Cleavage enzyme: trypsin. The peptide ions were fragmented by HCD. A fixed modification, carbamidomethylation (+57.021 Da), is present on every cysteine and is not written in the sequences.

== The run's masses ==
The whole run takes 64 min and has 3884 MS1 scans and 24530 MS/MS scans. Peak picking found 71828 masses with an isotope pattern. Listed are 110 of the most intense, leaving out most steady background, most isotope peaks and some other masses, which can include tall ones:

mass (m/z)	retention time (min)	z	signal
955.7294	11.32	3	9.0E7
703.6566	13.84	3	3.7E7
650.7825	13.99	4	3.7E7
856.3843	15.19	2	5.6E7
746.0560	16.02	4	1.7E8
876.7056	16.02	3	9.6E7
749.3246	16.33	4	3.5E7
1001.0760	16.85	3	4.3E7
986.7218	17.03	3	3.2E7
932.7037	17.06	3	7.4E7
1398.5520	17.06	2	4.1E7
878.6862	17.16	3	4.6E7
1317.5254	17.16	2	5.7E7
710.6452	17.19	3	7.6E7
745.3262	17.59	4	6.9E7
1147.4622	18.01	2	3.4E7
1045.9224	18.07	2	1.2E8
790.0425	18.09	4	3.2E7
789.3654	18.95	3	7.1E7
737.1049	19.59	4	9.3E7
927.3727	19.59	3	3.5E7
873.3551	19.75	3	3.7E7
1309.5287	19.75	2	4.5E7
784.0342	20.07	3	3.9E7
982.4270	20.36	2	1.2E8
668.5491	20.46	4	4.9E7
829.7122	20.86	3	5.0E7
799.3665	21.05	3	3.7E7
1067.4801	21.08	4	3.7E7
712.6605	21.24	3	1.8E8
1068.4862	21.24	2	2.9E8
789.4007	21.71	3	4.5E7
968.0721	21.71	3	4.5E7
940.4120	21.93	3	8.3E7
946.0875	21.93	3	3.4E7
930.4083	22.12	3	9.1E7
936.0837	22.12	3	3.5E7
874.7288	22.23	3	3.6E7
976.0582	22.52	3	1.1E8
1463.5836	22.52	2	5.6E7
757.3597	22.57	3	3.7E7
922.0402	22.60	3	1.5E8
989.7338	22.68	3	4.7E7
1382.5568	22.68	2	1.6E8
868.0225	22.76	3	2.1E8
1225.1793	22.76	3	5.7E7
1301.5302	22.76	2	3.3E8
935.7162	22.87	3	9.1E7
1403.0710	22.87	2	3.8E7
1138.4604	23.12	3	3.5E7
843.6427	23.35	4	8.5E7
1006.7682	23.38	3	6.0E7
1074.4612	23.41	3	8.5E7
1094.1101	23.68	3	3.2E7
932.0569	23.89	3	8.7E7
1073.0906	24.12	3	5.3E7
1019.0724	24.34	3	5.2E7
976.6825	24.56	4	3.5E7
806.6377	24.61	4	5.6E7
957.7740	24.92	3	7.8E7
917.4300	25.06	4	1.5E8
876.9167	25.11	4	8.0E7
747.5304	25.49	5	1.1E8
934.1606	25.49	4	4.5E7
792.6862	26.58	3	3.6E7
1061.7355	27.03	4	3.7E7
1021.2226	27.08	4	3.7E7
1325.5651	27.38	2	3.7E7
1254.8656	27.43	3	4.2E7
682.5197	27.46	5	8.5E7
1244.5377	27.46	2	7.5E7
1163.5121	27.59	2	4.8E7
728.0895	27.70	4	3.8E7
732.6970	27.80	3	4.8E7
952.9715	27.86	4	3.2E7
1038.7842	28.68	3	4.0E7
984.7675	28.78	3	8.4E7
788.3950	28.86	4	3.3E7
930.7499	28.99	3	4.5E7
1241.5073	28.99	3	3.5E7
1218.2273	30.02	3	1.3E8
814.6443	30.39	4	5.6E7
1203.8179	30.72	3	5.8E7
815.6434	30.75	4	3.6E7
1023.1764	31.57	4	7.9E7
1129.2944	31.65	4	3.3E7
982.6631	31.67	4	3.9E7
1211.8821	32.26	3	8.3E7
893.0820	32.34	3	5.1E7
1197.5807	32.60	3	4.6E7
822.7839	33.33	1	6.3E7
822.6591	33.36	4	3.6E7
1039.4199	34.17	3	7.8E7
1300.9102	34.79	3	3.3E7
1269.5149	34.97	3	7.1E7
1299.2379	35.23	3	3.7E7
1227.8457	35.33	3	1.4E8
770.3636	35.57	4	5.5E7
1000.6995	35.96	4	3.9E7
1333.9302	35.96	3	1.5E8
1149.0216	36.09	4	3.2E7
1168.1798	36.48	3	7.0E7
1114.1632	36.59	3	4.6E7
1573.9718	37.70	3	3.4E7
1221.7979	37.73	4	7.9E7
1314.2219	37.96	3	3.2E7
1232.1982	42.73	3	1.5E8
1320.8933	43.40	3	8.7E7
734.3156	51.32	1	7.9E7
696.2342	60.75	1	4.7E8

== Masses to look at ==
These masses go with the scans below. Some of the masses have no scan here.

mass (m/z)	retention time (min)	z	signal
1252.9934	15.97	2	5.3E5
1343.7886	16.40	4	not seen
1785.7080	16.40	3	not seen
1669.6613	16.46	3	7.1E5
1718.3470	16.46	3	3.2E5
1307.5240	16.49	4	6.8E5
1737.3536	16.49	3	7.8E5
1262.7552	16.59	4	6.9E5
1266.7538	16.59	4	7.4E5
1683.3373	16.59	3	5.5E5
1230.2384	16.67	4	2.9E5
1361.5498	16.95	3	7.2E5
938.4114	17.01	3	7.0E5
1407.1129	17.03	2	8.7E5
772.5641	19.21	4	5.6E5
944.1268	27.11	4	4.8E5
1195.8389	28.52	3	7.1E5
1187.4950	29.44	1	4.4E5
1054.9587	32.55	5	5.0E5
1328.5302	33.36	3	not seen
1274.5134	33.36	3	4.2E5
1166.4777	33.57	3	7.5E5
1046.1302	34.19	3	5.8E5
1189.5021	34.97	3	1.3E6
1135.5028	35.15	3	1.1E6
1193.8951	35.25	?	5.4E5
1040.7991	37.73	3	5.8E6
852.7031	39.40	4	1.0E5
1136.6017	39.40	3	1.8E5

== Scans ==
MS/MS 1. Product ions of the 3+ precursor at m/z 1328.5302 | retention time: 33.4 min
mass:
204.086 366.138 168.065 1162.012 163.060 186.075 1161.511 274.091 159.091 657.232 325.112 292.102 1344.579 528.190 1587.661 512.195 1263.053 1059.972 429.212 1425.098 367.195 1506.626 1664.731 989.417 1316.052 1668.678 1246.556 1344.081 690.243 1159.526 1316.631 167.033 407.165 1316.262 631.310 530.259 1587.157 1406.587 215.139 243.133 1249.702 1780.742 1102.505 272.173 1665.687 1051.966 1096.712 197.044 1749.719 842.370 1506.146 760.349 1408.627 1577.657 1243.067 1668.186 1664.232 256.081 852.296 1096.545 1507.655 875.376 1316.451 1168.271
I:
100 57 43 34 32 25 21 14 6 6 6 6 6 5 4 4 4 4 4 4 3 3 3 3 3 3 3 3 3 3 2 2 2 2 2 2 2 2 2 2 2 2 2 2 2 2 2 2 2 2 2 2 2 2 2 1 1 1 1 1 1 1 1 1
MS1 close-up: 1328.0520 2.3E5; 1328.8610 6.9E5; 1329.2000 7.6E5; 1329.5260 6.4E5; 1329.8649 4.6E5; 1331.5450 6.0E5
Proposed peptide: LEWLGNCSGLNDETYGYK with an N-glycan of about 1865 Da, composition not settled [90%]
Peak annotations:
ion	m/z
y3	367.195
y4	530.259
y5	631.310
y6	760.349
y7	875.376
y8	989.417
y9	1102.505
y10	1159.526
y11	1246.556
y12	1406.587
y14	1577.657
b2	243.133
b3	429.212
a2	215.139
oxonium HexNAc-2H2O	168.065
oxonium HexNAc-H2O	186.075
oxonium HexNAc	204.086
oxonium HexHexNAc	366.138
oxonium Hex2HexNAc	528.190
Y2^3+	842.370
Y0^2+	1059.972
Y1^2+	1161.511
Y2^2+	1263.053
Y3^2+	1344.081
Y4^2+	1425.098
Y5^2+	1506.146
immonium W	159.091
Y1^2+ isotope	1162.012
Y3^2+ isotope	1344.579

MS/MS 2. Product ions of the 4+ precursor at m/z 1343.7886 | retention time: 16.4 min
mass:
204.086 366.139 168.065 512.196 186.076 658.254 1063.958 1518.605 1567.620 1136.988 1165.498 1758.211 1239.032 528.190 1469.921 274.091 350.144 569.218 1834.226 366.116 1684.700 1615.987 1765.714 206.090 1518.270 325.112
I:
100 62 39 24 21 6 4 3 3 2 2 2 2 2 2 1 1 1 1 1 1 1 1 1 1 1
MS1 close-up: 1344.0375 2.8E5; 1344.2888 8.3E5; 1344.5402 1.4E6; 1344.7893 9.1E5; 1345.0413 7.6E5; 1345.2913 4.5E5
Proposed peptide: unknown

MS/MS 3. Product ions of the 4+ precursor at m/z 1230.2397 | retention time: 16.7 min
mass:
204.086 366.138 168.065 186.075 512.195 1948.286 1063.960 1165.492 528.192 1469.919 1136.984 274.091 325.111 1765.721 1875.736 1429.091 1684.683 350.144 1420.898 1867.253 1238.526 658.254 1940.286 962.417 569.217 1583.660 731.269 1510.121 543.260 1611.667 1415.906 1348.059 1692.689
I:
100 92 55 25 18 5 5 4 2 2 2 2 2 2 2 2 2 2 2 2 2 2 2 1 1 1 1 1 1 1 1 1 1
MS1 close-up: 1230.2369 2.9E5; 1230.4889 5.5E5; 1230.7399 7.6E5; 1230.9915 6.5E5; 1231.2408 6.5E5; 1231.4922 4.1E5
Proposed peptide: no peptide assigned

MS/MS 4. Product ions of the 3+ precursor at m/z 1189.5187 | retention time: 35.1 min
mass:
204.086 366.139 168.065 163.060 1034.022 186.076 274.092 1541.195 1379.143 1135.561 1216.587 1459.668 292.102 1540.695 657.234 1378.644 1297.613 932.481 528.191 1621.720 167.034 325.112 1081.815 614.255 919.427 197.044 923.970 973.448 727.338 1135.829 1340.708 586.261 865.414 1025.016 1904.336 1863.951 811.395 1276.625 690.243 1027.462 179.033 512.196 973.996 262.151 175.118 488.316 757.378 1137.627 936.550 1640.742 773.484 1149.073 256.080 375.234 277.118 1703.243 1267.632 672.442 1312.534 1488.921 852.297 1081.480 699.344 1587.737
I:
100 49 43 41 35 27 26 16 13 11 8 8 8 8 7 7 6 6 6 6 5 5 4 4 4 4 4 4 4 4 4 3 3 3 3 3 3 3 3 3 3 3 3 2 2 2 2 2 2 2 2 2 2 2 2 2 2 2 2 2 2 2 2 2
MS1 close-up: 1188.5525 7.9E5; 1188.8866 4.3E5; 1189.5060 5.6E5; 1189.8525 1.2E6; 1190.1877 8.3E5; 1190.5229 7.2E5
Proposed peptide: FEAEHISNYTALLLSR with an N-glycan of about 1703 Da, composition not settled [90%]
Peak annotations:
ion	m/z
y1	175.118
y2	262.151
y3	375.234
y4	488.316
y6	672.442
y7	773.484
y8	936.550
y10	1137.627
b2	277.118
b5	614.255
b6	727.338
a5	586.261
a6	699.344
oxonium HexNAc-2H2O	168.065
oxonium HexNAc-H2O	186.076
oxonium HexNAc	204.086
oxonium HexHexNAc	366.139
oxonium Hex2HexNAc	528.191
Y2^3+	757.378
Y3^3+	811.395
Y4^3+	865.414
Y5^3+	919.427
Y0^2+	932.481
Y1^2+	1034.022
Y2^2+	1135.561
Y3^2+	1216.587
Y4^2+	1297.613
Y5^2+	1378.644
Y0	1863.951
Y5^2+ isotope	1379.143

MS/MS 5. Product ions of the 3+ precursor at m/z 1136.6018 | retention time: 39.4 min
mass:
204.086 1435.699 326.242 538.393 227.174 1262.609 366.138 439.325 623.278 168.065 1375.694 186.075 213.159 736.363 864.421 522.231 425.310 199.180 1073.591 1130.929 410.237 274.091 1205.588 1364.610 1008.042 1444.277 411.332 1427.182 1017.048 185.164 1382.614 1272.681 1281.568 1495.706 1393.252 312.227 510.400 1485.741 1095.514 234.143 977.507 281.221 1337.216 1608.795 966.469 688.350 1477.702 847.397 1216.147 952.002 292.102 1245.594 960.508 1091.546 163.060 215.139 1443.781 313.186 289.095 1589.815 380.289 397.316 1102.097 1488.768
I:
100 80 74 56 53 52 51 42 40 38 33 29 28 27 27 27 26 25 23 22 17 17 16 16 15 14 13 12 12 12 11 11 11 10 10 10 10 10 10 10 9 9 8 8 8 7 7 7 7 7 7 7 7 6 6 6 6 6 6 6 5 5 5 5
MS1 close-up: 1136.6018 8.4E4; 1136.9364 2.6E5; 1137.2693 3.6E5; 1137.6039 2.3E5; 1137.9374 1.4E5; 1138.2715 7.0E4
Proposed peptide: LLVLVPPSKPECGIEGETIIGNNIQLTCQSK [99%]
Peak annotations:
ion	m/z
y2	234.143
y4	522.231
y5	623.278
y6	736.363
y7	864.421
y8	977.507
y9	1091.546
y10	1205.588
y11	1262.609
y12	1375.694
y12^2+	688.350
y13	1488.768
y14	1589.815
y26^2+	1435.699
b2	227.174
b3	326.242
b4	439.325
b5	538.393
b18^2+	960.508
b19^2+	1017.048
b20^2+	1073.591
b21^2+	1102.097
b23^2+	1216.147
b24^2+	1272.681
b26^2+	1393.252
b27^2+	1443.781
y7-17	847.397
y11-17	1245.594
y26-17^2+	1427.182
b19-18^2+	1008.042
a2	199.180
a4	411.332
a5	510.400
p-17^3+	1130.929
int LV-28	185.164
int LV	213.159
int TI	215.139
int CQ	289.095
int VLV	312.227
int PSK	313.186
int PPSK	410.237
int LVLV	425.310
b27^2+ isotope	1444.277

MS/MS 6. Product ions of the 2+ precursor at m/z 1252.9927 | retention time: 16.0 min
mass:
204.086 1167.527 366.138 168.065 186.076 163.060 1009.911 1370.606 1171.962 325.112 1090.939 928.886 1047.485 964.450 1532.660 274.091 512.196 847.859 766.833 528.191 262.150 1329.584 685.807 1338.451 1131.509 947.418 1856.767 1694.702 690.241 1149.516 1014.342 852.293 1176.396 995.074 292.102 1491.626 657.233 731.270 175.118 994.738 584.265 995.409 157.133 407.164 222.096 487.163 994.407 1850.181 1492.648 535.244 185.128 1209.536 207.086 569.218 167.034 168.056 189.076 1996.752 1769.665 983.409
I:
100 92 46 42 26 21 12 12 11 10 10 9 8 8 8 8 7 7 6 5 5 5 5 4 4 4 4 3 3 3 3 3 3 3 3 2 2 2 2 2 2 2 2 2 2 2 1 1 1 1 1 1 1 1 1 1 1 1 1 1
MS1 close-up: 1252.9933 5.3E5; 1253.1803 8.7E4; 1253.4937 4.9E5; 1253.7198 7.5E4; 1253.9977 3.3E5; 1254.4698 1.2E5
Proposed peptide: ALMNGSESR, glycosylated (about 1541 Da of glycan, composition uncertain) [90%]
Peak annotations:
ion	m/z
y1	175.118
y2	262.150
y5	535.244
b2	185.128
a2	157.133
oxonium HexNAc-2H2O	168.065
oxonium HexNAc-H2O	186.076
oxonium HexNAc	204.086
oxonium HexHexNAc	366.138
oxonium Hex2HexNAc	528.191
Y1^2+	584.265
Y2^2+	685.807
Y3^2+	766.833
Y4^2+	847.859
Y5^2+	928.886
Y0	964.450
Y1	1167.527
Y2	1370.606
Y3	1532.660
Y4	1694.702
Y5	1856.767

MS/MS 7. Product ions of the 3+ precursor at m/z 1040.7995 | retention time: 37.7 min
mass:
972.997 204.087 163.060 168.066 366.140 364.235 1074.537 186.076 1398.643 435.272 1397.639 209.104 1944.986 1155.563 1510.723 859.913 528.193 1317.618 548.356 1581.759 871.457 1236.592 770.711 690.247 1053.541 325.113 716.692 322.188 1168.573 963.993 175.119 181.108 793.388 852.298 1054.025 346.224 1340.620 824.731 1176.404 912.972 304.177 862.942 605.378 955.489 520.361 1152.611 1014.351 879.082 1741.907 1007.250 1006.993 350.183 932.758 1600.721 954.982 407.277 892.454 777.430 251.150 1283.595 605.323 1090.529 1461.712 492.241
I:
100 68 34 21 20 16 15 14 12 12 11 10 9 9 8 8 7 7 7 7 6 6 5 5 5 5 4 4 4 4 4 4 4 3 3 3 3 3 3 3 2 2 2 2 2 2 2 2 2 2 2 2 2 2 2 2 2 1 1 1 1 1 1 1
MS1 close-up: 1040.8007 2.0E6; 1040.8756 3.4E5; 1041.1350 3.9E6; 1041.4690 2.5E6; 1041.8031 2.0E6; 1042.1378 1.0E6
Proposed peptide: LLHALGGDDFLGMLN(HexNAc2Hex6)R [90%]
Peak annotations:
ion	m/z
y1	175.119
b3	364.235
b4	435.272
b5	548.356
b6	605.378
b8	777.430
b9	892.454
b11	1152.611
b12^2+	605.323
b3-18	346.224
a4	407.277
a5	520.361
oxonium HexNAc-2H2O	168.066
oxonium HexNAc-H2O	186.076
oxonium HexNAc	204.087
oxonium HexHexNAc	366.140
oxonium Hex2HexNAc	528.193
Y2^3+	716.692
Y3^3+	770.711
Y4^3+	824.731
Y0^2+	871.457
Y1^2+	972.997
Y2^2+	1074.537
Y3^2+	1155.563
Y4^2+	1236.592
Y5^2+	1317.618
Y0	1741.907
Y1	1944.986
int HA-28	181.108
int HA	209.104
int LH	251.150
int LHA	322.188

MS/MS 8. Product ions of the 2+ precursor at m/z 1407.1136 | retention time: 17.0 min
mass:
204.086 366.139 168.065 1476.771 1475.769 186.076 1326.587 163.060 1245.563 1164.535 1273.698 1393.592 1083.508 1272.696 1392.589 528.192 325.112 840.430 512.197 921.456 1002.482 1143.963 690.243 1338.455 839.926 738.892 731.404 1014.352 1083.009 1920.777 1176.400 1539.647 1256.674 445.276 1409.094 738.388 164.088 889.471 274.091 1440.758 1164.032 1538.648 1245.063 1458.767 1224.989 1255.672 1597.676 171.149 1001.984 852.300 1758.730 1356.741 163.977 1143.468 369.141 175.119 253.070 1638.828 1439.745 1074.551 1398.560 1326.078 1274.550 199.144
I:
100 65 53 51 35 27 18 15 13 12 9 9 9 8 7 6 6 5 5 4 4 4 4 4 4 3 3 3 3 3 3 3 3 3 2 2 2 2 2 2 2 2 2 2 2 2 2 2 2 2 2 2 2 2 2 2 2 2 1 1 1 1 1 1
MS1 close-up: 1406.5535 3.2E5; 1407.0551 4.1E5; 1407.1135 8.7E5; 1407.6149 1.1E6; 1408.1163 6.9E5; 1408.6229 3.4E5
Proposed peptide: VVANGTGTQGQLK plus an N-glycan near 1541 Da; its composition is open [90%]
Peak annotations:
ion	m/z
y4	445.276
y7	731.404
y9	889.471
y11	1074.551
b2	199.144
a2	171.149
oxonium HexNAc-2H2O	168.065
oxonium HexNAc-H2O	186.076
oxonium HexNAc	204.086
oxonium HexHexNAc	366.139
oxonium Hex2HexNAc	528.192
Y1^2+	738.388
Y2^2+	839.926
Y4^2+	1001.984
Y5^2+	1083.009
Y0	1272.696
Y1	1475.769
Y1^2+ isotope	738.892
Y2^2+ isotope	840.430
Y4^2+ isotope	1002.482
Y0 isotope	1273.698
Y1 isotope	1476.771

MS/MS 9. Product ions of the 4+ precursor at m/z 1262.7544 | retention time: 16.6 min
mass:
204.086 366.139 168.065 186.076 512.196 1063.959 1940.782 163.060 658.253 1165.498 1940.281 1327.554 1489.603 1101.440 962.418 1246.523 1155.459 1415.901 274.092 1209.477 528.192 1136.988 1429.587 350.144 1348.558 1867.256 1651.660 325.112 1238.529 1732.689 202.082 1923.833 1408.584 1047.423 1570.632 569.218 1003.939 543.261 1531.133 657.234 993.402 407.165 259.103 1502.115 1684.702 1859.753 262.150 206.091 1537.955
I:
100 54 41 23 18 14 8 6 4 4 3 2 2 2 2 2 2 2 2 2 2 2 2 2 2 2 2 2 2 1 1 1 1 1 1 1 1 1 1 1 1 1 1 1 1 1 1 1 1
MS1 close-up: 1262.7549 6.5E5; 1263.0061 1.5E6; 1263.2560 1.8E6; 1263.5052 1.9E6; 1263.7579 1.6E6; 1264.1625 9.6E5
Proposed peptide: NSGLYTCQANNSASGHSR carrying about 3123 Da of N-glycan of unsettled composition, taking the precursor as the M+1 isotope peak [90%]
Peak annotations:
ion	m/z
y2	262.150
y5	543.261
b2	202.082
b3	259.103
b17-17	1732.689
oxonium HexNAc-2H2O	168.065
oxonium HexNAc-H2O	186.076
oxonium HexNAc	204.086
oxonium NeuAc-H2O	274.092
oxonium HexHexNAc	366.139
oxonium HexHexNAcFuc	512.196
oxonium Hex2HexNAc	528.192
oxonium HexHexNAcNeuAc	657.234
Y0^2+	962.418
Y1^2+	1063.959
Y1+Fuc^2+	1136.988
Y2^2+	1165.498
Y2+Fuc^2+	1238.529
Y3^2+	1246.523
Y4^2+	1327.554
Y5^2+	1408.584
Y0	1923.833

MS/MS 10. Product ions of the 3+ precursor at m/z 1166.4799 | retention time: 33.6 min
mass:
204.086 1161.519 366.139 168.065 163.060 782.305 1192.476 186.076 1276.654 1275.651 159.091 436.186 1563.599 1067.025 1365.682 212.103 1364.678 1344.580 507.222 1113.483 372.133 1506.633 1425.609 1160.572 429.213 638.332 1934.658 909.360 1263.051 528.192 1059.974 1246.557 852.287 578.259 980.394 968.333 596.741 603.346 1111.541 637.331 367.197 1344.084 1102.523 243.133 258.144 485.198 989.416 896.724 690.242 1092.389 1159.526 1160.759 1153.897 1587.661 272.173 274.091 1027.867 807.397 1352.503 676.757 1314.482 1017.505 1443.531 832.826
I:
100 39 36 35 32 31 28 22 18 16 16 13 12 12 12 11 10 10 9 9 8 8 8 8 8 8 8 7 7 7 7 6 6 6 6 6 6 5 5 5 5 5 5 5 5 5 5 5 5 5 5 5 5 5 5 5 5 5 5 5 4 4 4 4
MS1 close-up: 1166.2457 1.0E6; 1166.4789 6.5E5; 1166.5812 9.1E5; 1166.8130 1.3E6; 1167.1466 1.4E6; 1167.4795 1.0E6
Proposed peptide: LEWLGN(HexNAc2Hex6)CSGLNDETYGYK [90%]
Peak annotations:
ion	m/z
y3	367.197
y8	989.416
y10	1159.526
y11	1246.557
b2	243.133
b3	429.213
oxonium HexNAc-2H2O	168.065
oxonium HexNAc-H2O	186.076
oxonium HexNAc	204.086
oxonium HexHexNAc	366.139
oxonium Hex2HexNAc	528.192
Y0^2+	1059.974
Y1^2+	1161.519
Y2^2+	1263.051
Y3^2+	1344.084
int SGL	258.144
immonium W	159.091
Y3^2+ isotope	1344.580

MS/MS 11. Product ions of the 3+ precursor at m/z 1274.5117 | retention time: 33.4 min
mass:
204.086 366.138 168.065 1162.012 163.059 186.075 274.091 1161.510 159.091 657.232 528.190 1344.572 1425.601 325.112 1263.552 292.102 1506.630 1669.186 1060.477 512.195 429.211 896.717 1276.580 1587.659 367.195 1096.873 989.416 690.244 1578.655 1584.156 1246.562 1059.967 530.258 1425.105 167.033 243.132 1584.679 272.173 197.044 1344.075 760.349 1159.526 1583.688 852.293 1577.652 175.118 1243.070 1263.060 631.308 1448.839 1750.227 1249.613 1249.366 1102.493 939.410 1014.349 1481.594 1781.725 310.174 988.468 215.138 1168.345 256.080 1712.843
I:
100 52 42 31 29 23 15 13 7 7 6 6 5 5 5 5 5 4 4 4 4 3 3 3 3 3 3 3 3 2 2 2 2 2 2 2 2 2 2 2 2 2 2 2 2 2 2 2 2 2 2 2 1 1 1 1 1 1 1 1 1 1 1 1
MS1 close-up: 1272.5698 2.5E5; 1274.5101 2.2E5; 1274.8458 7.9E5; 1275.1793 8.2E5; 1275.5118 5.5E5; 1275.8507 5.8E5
Proposed peptide: LEWLGNCSGLNDETYGYK plus an N-glycan near 1703 Da; its composition is open [90%]
Peak annotations:
ion	m/z
y2	310.174
y3	367.195
y4	530.258
y5	631.308
y6	760.349
y8	989.416
y9	1102.493
y10	1159.526
y11	1246.562
y14	1577.652
b2	243.132
b3	429.211
a2	215.138
oxonium HexNAc-2H2O	168.065
oxonium HexNAc-H2O	186.075
oxonium HexNAc	204.086
oxonium HexHexNAc	366.138
oxonium Hex2HexNAc	528.190
Y0^2+	1059.967
Y1^2+	1161.510
Y2^2+	1263.060
Y3^2+	1344.075
Y4^2+	1425.105
immonium W	159.091
Y0^2+ isotope	1060.477
Y1^2+ isotope	1162.012
Y3^2+ isotope	1344.572
Y4^2+ isotope	1425.601
y14 isotope	1578.655

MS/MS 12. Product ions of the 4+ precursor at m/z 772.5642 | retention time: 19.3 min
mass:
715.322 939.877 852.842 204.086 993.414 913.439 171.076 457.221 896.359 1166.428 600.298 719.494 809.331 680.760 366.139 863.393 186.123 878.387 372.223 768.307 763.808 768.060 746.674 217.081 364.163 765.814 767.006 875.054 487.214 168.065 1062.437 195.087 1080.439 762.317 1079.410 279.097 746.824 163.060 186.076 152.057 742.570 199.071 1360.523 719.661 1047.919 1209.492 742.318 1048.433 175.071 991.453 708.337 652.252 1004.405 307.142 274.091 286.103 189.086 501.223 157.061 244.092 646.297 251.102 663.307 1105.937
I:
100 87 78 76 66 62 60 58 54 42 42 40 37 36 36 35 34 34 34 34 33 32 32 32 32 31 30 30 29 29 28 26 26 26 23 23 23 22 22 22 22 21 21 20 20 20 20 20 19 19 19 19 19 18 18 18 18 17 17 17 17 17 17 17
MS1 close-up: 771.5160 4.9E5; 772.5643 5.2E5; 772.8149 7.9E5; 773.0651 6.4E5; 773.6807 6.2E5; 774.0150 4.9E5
Proposed peptide: KENDIDYDSESSSSGLGHSSDDSSSHGCK [99%]
Peak annotations:
ion	m/z
y2	307.142
y3	364.163
y4	501.223
y7	762.317
y10	1079.410
y11	1166.428
y12^2+	652.252
y13	1360.523
y13^2+	680.760
y15^2+	765.814
y16^2+	809.331
y17^2+	852.842
y18^2+	896.359
y19^2+	939.877
y20^2+	1004.405
y21^2+	1047.919
b4	487.214
b5	600.298
b6	715.322
b7	878.387
b8	993.414
b9	1080.439
b10	1209.492
b20^2+	1048.433
b21^2+	1105.937
b9-18	1062.437
p-18^4+	768.060
p-17^4+	768.307
int SS-18	157.061
int SS	175.071
int SE-28	189.086
int GH	195.087
int SE-18	199.071
int SE	217.081
int EN	244.092
int DY-28	251.102
int DY	279.097

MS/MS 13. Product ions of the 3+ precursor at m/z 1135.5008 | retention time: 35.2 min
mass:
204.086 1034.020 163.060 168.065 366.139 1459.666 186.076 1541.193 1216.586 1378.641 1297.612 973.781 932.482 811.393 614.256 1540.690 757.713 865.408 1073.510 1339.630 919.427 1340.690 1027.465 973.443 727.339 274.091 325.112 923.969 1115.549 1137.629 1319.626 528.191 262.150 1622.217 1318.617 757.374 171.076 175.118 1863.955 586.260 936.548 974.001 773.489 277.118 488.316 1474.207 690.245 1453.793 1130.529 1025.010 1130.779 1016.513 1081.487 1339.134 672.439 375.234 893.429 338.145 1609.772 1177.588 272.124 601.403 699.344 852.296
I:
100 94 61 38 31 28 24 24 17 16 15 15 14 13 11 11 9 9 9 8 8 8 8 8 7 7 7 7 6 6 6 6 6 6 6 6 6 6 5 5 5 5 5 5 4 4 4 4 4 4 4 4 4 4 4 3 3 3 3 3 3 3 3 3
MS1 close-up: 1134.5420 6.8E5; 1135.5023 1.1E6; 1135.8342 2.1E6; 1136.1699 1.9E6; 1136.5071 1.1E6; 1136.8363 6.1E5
Proposed peptide: FEAEHISN(HexNAc2Hex7)YTALLLSR [90%]
Peak annotations:
ion	m/z
y1	175.118
y2	262.150
y3	375.234
y4	488.316
y5	601.403
y6	672.439
y7	773.489
y8	936.548
y10	1137.629
b2	277.118
b5	614.256
b6	727.339
a5	586.260
a6	699.344
oxonium HexNAc-2H2O	168.065
oxonium HexNAc-H2O	186.076
oxonium HexNAc	204.086
oxonium HexHexNAc	366.139
oxonium Hex2HexNAc	528.191
Y2^3+	757.374
Y3^3+	811.393
Y4^3+	865.408
Y5^3+	919.427
Y0^2+	932.482
Y1^2+	1034.020
Y3^2+	1216.586
Y4^2+	1297.612
Y5^2+	1378.641
Y0	1863.955
int AEH	338.145
Y2^3+ isotope	757.713

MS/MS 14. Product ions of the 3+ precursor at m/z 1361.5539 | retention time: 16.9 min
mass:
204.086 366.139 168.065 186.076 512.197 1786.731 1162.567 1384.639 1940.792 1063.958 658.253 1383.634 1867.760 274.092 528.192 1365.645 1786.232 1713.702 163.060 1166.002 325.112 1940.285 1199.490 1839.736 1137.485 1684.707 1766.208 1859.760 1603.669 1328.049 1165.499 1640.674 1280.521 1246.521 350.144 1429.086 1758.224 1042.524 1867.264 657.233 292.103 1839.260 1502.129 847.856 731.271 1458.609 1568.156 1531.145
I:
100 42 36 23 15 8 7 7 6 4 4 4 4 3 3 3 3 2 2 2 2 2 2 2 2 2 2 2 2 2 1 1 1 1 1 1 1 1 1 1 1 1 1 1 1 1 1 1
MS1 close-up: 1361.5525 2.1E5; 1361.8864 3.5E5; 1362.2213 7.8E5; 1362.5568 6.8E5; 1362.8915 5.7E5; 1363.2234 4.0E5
Proposed peptide: unidentified

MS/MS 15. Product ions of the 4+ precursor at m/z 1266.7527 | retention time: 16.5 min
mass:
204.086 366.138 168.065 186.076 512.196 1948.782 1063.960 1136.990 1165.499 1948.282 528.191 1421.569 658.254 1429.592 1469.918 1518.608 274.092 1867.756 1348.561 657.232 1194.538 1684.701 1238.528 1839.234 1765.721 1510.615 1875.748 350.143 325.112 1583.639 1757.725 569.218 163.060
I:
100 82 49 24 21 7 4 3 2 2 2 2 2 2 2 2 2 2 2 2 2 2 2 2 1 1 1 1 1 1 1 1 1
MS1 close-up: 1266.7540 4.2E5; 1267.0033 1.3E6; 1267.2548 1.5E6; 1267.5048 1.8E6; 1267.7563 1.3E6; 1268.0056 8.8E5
Proposed peptide: no confident match

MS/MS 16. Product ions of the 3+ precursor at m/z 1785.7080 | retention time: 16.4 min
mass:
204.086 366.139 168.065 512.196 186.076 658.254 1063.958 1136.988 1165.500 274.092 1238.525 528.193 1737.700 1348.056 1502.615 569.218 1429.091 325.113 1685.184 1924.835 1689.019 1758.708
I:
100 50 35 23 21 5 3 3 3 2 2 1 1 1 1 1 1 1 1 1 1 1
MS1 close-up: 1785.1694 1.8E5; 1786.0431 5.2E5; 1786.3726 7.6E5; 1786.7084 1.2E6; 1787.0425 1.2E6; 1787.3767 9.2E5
Proposed peptide: unidentified

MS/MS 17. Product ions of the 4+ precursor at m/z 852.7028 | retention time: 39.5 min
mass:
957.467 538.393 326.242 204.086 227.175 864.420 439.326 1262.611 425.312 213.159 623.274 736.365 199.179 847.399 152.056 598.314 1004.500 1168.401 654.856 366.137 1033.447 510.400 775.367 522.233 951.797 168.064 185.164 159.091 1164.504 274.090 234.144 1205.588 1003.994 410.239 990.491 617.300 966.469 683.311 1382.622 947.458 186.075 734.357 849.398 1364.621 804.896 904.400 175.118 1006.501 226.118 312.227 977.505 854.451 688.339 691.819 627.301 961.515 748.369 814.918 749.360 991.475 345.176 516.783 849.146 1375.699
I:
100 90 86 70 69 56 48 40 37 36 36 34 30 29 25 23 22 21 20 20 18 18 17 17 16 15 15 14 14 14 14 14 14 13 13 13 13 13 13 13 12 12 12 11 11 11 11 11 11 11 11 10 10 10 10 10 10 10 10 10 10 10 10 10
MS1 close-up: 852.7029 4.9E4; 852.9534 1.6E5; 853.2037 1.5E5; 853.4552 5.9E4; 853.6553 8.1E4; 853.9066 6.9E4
Same neutral mass as scan 5, in a different charge state and at about the same time. Shared peaks include that scan's y4, y5, y6, y7, y8, y10, y11 and y12.
Proposed peptide: LLVLVPPSKPECGIEGETIIGNNIQLTCQSK [90%]
Peak annotations:
ion	m/z
y2	234.144
y4	522.233
y5	623.274
y6	736.365
y7	864.420
y8	977.505
y10	1205.588
y11	1262.611
y12	1375.699
y26^3+	957.467
y27^3+	990.491
b2	227.175
b3	326.242
b4	439.326
b5	538.393
y3-17	345.176
y7-17	847.399
a2	199.179
a5	510.400
int LV-28	185.164
int LV	213.159
int VLV	312.227
int PPSK	410.239
int LVLV	425.312

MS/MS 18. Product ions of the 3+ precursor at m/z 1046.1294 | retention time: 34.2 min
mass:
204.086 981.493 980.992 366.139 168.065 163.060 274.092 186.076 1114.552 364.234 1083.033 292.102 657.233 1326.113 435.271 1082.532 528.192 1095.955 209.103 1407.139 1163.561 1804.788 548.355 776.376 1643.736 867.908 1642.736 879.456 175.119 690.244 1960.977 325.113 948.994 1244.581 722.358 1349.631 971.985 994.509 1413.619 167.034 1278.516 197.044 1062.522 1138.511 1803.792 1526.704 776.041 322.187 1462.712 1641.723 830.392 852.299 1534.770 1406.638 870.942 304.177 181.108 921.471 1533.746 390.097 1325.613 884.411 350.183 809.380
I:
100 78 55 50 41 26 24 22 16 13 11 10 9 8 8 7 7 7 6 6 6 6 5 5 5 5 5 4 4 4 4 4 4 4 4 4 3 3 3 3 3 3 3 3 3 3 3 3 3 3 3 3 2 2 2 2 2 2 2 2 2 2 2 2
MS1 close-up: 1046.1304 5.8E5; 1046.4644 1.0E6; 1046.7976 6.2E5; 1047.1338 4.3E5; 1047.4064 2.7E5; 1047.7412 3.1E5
Proposed peptide: LLHALGGDDFLGM(ox)LNR, glycosylated (about 1378 Da of glycan, composition uncertain) [90%]
Peak annotations:
ion	m/z
y1	175.119
b3	364.234
b4	435.271
b5	548.355
oxonium HexNAc-2H2O	168.065
oxonium HexNAc-H2O	186.076
oxonium HexNAc	204.086
oxonium HexHexNAc	366.139
oxonium Hex2HexNAc	528.192
Y3^3+	776.041
Y0^2+	879.456
Y1^2+	980.992
Y2^2+	1082.532
Y3^2+	1163.561
Y4^2+	1244.581
Y5^2+	1325.613
Y1	1960.977
int HA-28	181.108
int HA	209.103
int LHA	322.187
Y3^3+ isotope	776.376
Y1^2+ isotope	981.493
Y2^2+ isotope	1083.033

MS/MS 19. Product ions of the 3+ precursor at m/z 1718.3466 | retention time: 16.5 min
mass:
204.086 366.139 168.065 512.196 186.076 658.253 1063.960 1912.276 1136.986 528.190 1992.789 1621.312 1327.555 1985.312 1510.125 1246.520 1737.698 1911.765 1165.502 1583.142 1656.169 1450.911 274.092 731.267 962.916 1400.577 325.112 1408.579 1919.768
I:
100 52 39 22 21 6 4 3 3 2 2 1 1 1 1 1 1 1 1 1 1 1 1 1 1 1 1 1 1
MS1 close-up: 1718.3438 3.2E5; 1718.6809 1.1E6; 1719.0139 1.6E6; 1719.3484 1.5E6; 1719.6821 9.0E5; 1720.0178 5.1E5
Proposed peptide: no peptide assigned

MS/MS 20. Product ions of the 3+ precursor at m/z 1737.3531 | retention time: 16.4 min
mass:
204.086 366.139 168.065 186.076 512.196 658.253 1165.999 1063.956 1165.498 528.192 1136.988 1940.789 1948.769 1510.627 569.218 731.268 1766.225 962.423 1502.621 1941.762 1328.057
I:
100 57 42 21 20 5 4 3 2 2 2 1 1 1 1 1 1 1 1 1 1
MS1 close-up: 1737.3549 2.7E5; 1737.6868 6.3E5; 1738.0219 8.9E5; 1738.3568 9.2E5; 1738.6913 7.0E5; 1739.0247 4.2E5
Proposed peptide: unknown

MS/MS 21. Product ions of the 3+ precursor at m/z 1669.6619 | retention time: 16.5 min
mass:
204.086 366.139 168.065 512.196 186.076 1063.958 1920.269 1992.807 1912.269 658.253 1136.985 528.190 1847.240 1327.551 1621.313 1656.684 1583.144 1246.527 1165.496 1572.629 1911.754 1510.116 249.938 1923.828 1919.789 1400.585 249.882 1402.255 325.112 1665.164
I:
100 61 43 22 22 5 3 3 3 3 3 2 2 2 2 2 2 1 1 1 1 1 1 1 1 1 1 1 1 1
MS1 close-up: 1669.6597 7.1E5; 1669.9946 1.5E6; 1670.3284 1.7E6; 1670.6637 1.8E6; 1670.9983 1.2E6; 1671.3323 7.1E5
Proposed peptide: no peptide assigned

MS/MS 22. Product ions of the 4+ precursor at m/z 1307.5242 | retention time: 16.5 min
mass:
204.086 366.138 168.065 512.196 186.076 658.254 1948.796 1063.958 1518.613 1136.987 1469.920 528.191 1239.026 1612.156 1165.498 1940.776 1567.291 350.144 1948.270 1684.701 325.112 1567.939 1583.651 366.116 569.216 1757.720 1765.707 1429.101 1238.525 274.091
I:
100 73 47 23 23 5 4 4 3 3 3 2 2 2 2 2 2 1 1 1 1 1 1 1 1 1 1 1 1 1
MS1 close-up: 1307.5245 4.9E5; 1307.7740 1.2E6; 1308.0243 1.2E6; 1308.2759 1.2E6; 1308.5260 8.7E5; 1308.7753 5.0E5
Proposed peptide: not identified

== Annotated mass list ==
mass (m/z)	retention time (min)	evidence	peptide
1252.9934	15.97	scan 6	ALMNGSESR plus an N-glycan near 1541 Da; its composition is open
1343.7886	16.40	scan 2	unknown
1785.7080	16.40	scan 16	unknown
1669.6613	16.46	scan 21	unknown
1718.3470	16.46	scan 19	unknown
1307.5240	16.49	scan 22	unknown
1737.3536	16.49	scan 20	unknown
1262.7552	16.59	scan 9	NSGLYTCQANNSASGHSR with an N-glycan of about 3123 Da, composition not settled, taking the precursor as the M+1 isotope peak
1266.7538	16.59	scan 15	unknown
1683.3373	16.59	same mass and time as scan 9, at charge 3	NSGLYTCQANNSASGHSR with an N-glycan of about 3123 Da, composition not settled, taking the precursor as the M+1 isotope peak
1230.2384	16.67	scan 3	unknown
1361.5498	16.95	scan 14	unknown
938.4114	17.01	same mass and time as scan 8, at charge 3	VVANGTGTQGQLK with an N-glycan of about 1541 Da, composition not settled
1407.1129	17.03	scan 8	VVANGTGTQGQLK plus an N-glycan near 1541 Da; its composition is open
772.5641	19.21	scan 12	KENDIDYDSESSSSGLGHSSDDSSSHGCK
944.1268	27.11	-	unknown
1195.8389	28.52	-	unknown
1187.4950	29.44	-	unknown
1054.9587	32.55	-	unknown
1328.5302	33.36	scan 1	LEWLGNCSGLNDETYGYK, glycosylated (about 1865 Da of glycan, composition uncertain)
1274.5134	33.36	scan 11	LEWLGNCSGLNDETYGYK carrying about 1703 Da of N-glycan of unsettled composition
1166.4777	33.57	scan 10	LEWLGN(HexNAc2Hex6)CSGLNDETYGYK
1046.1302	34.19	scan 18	LLHALGGDDFLGM(ox)LNR, glycosylated (about 1378 Da of glycan, composition uncertain)
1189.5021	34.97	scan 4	FEAEHISNYTALLLSR with an N-glycan of about 1703 Da, composition not settled
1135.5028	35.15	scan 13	FEAEHISN(HexNAc2Hex7)YTALLLSR
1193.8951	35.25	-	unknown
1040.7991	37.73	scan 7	LLHALGGDDFLGMLN(HexNAc2Hex6)R
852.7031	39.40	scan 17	LLVLVPPSKPECGIEGETIIGNNIQLTCQSK
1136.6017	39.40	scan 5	LLVLVPPSKPECGIEGETIIGNNIQLTCQSK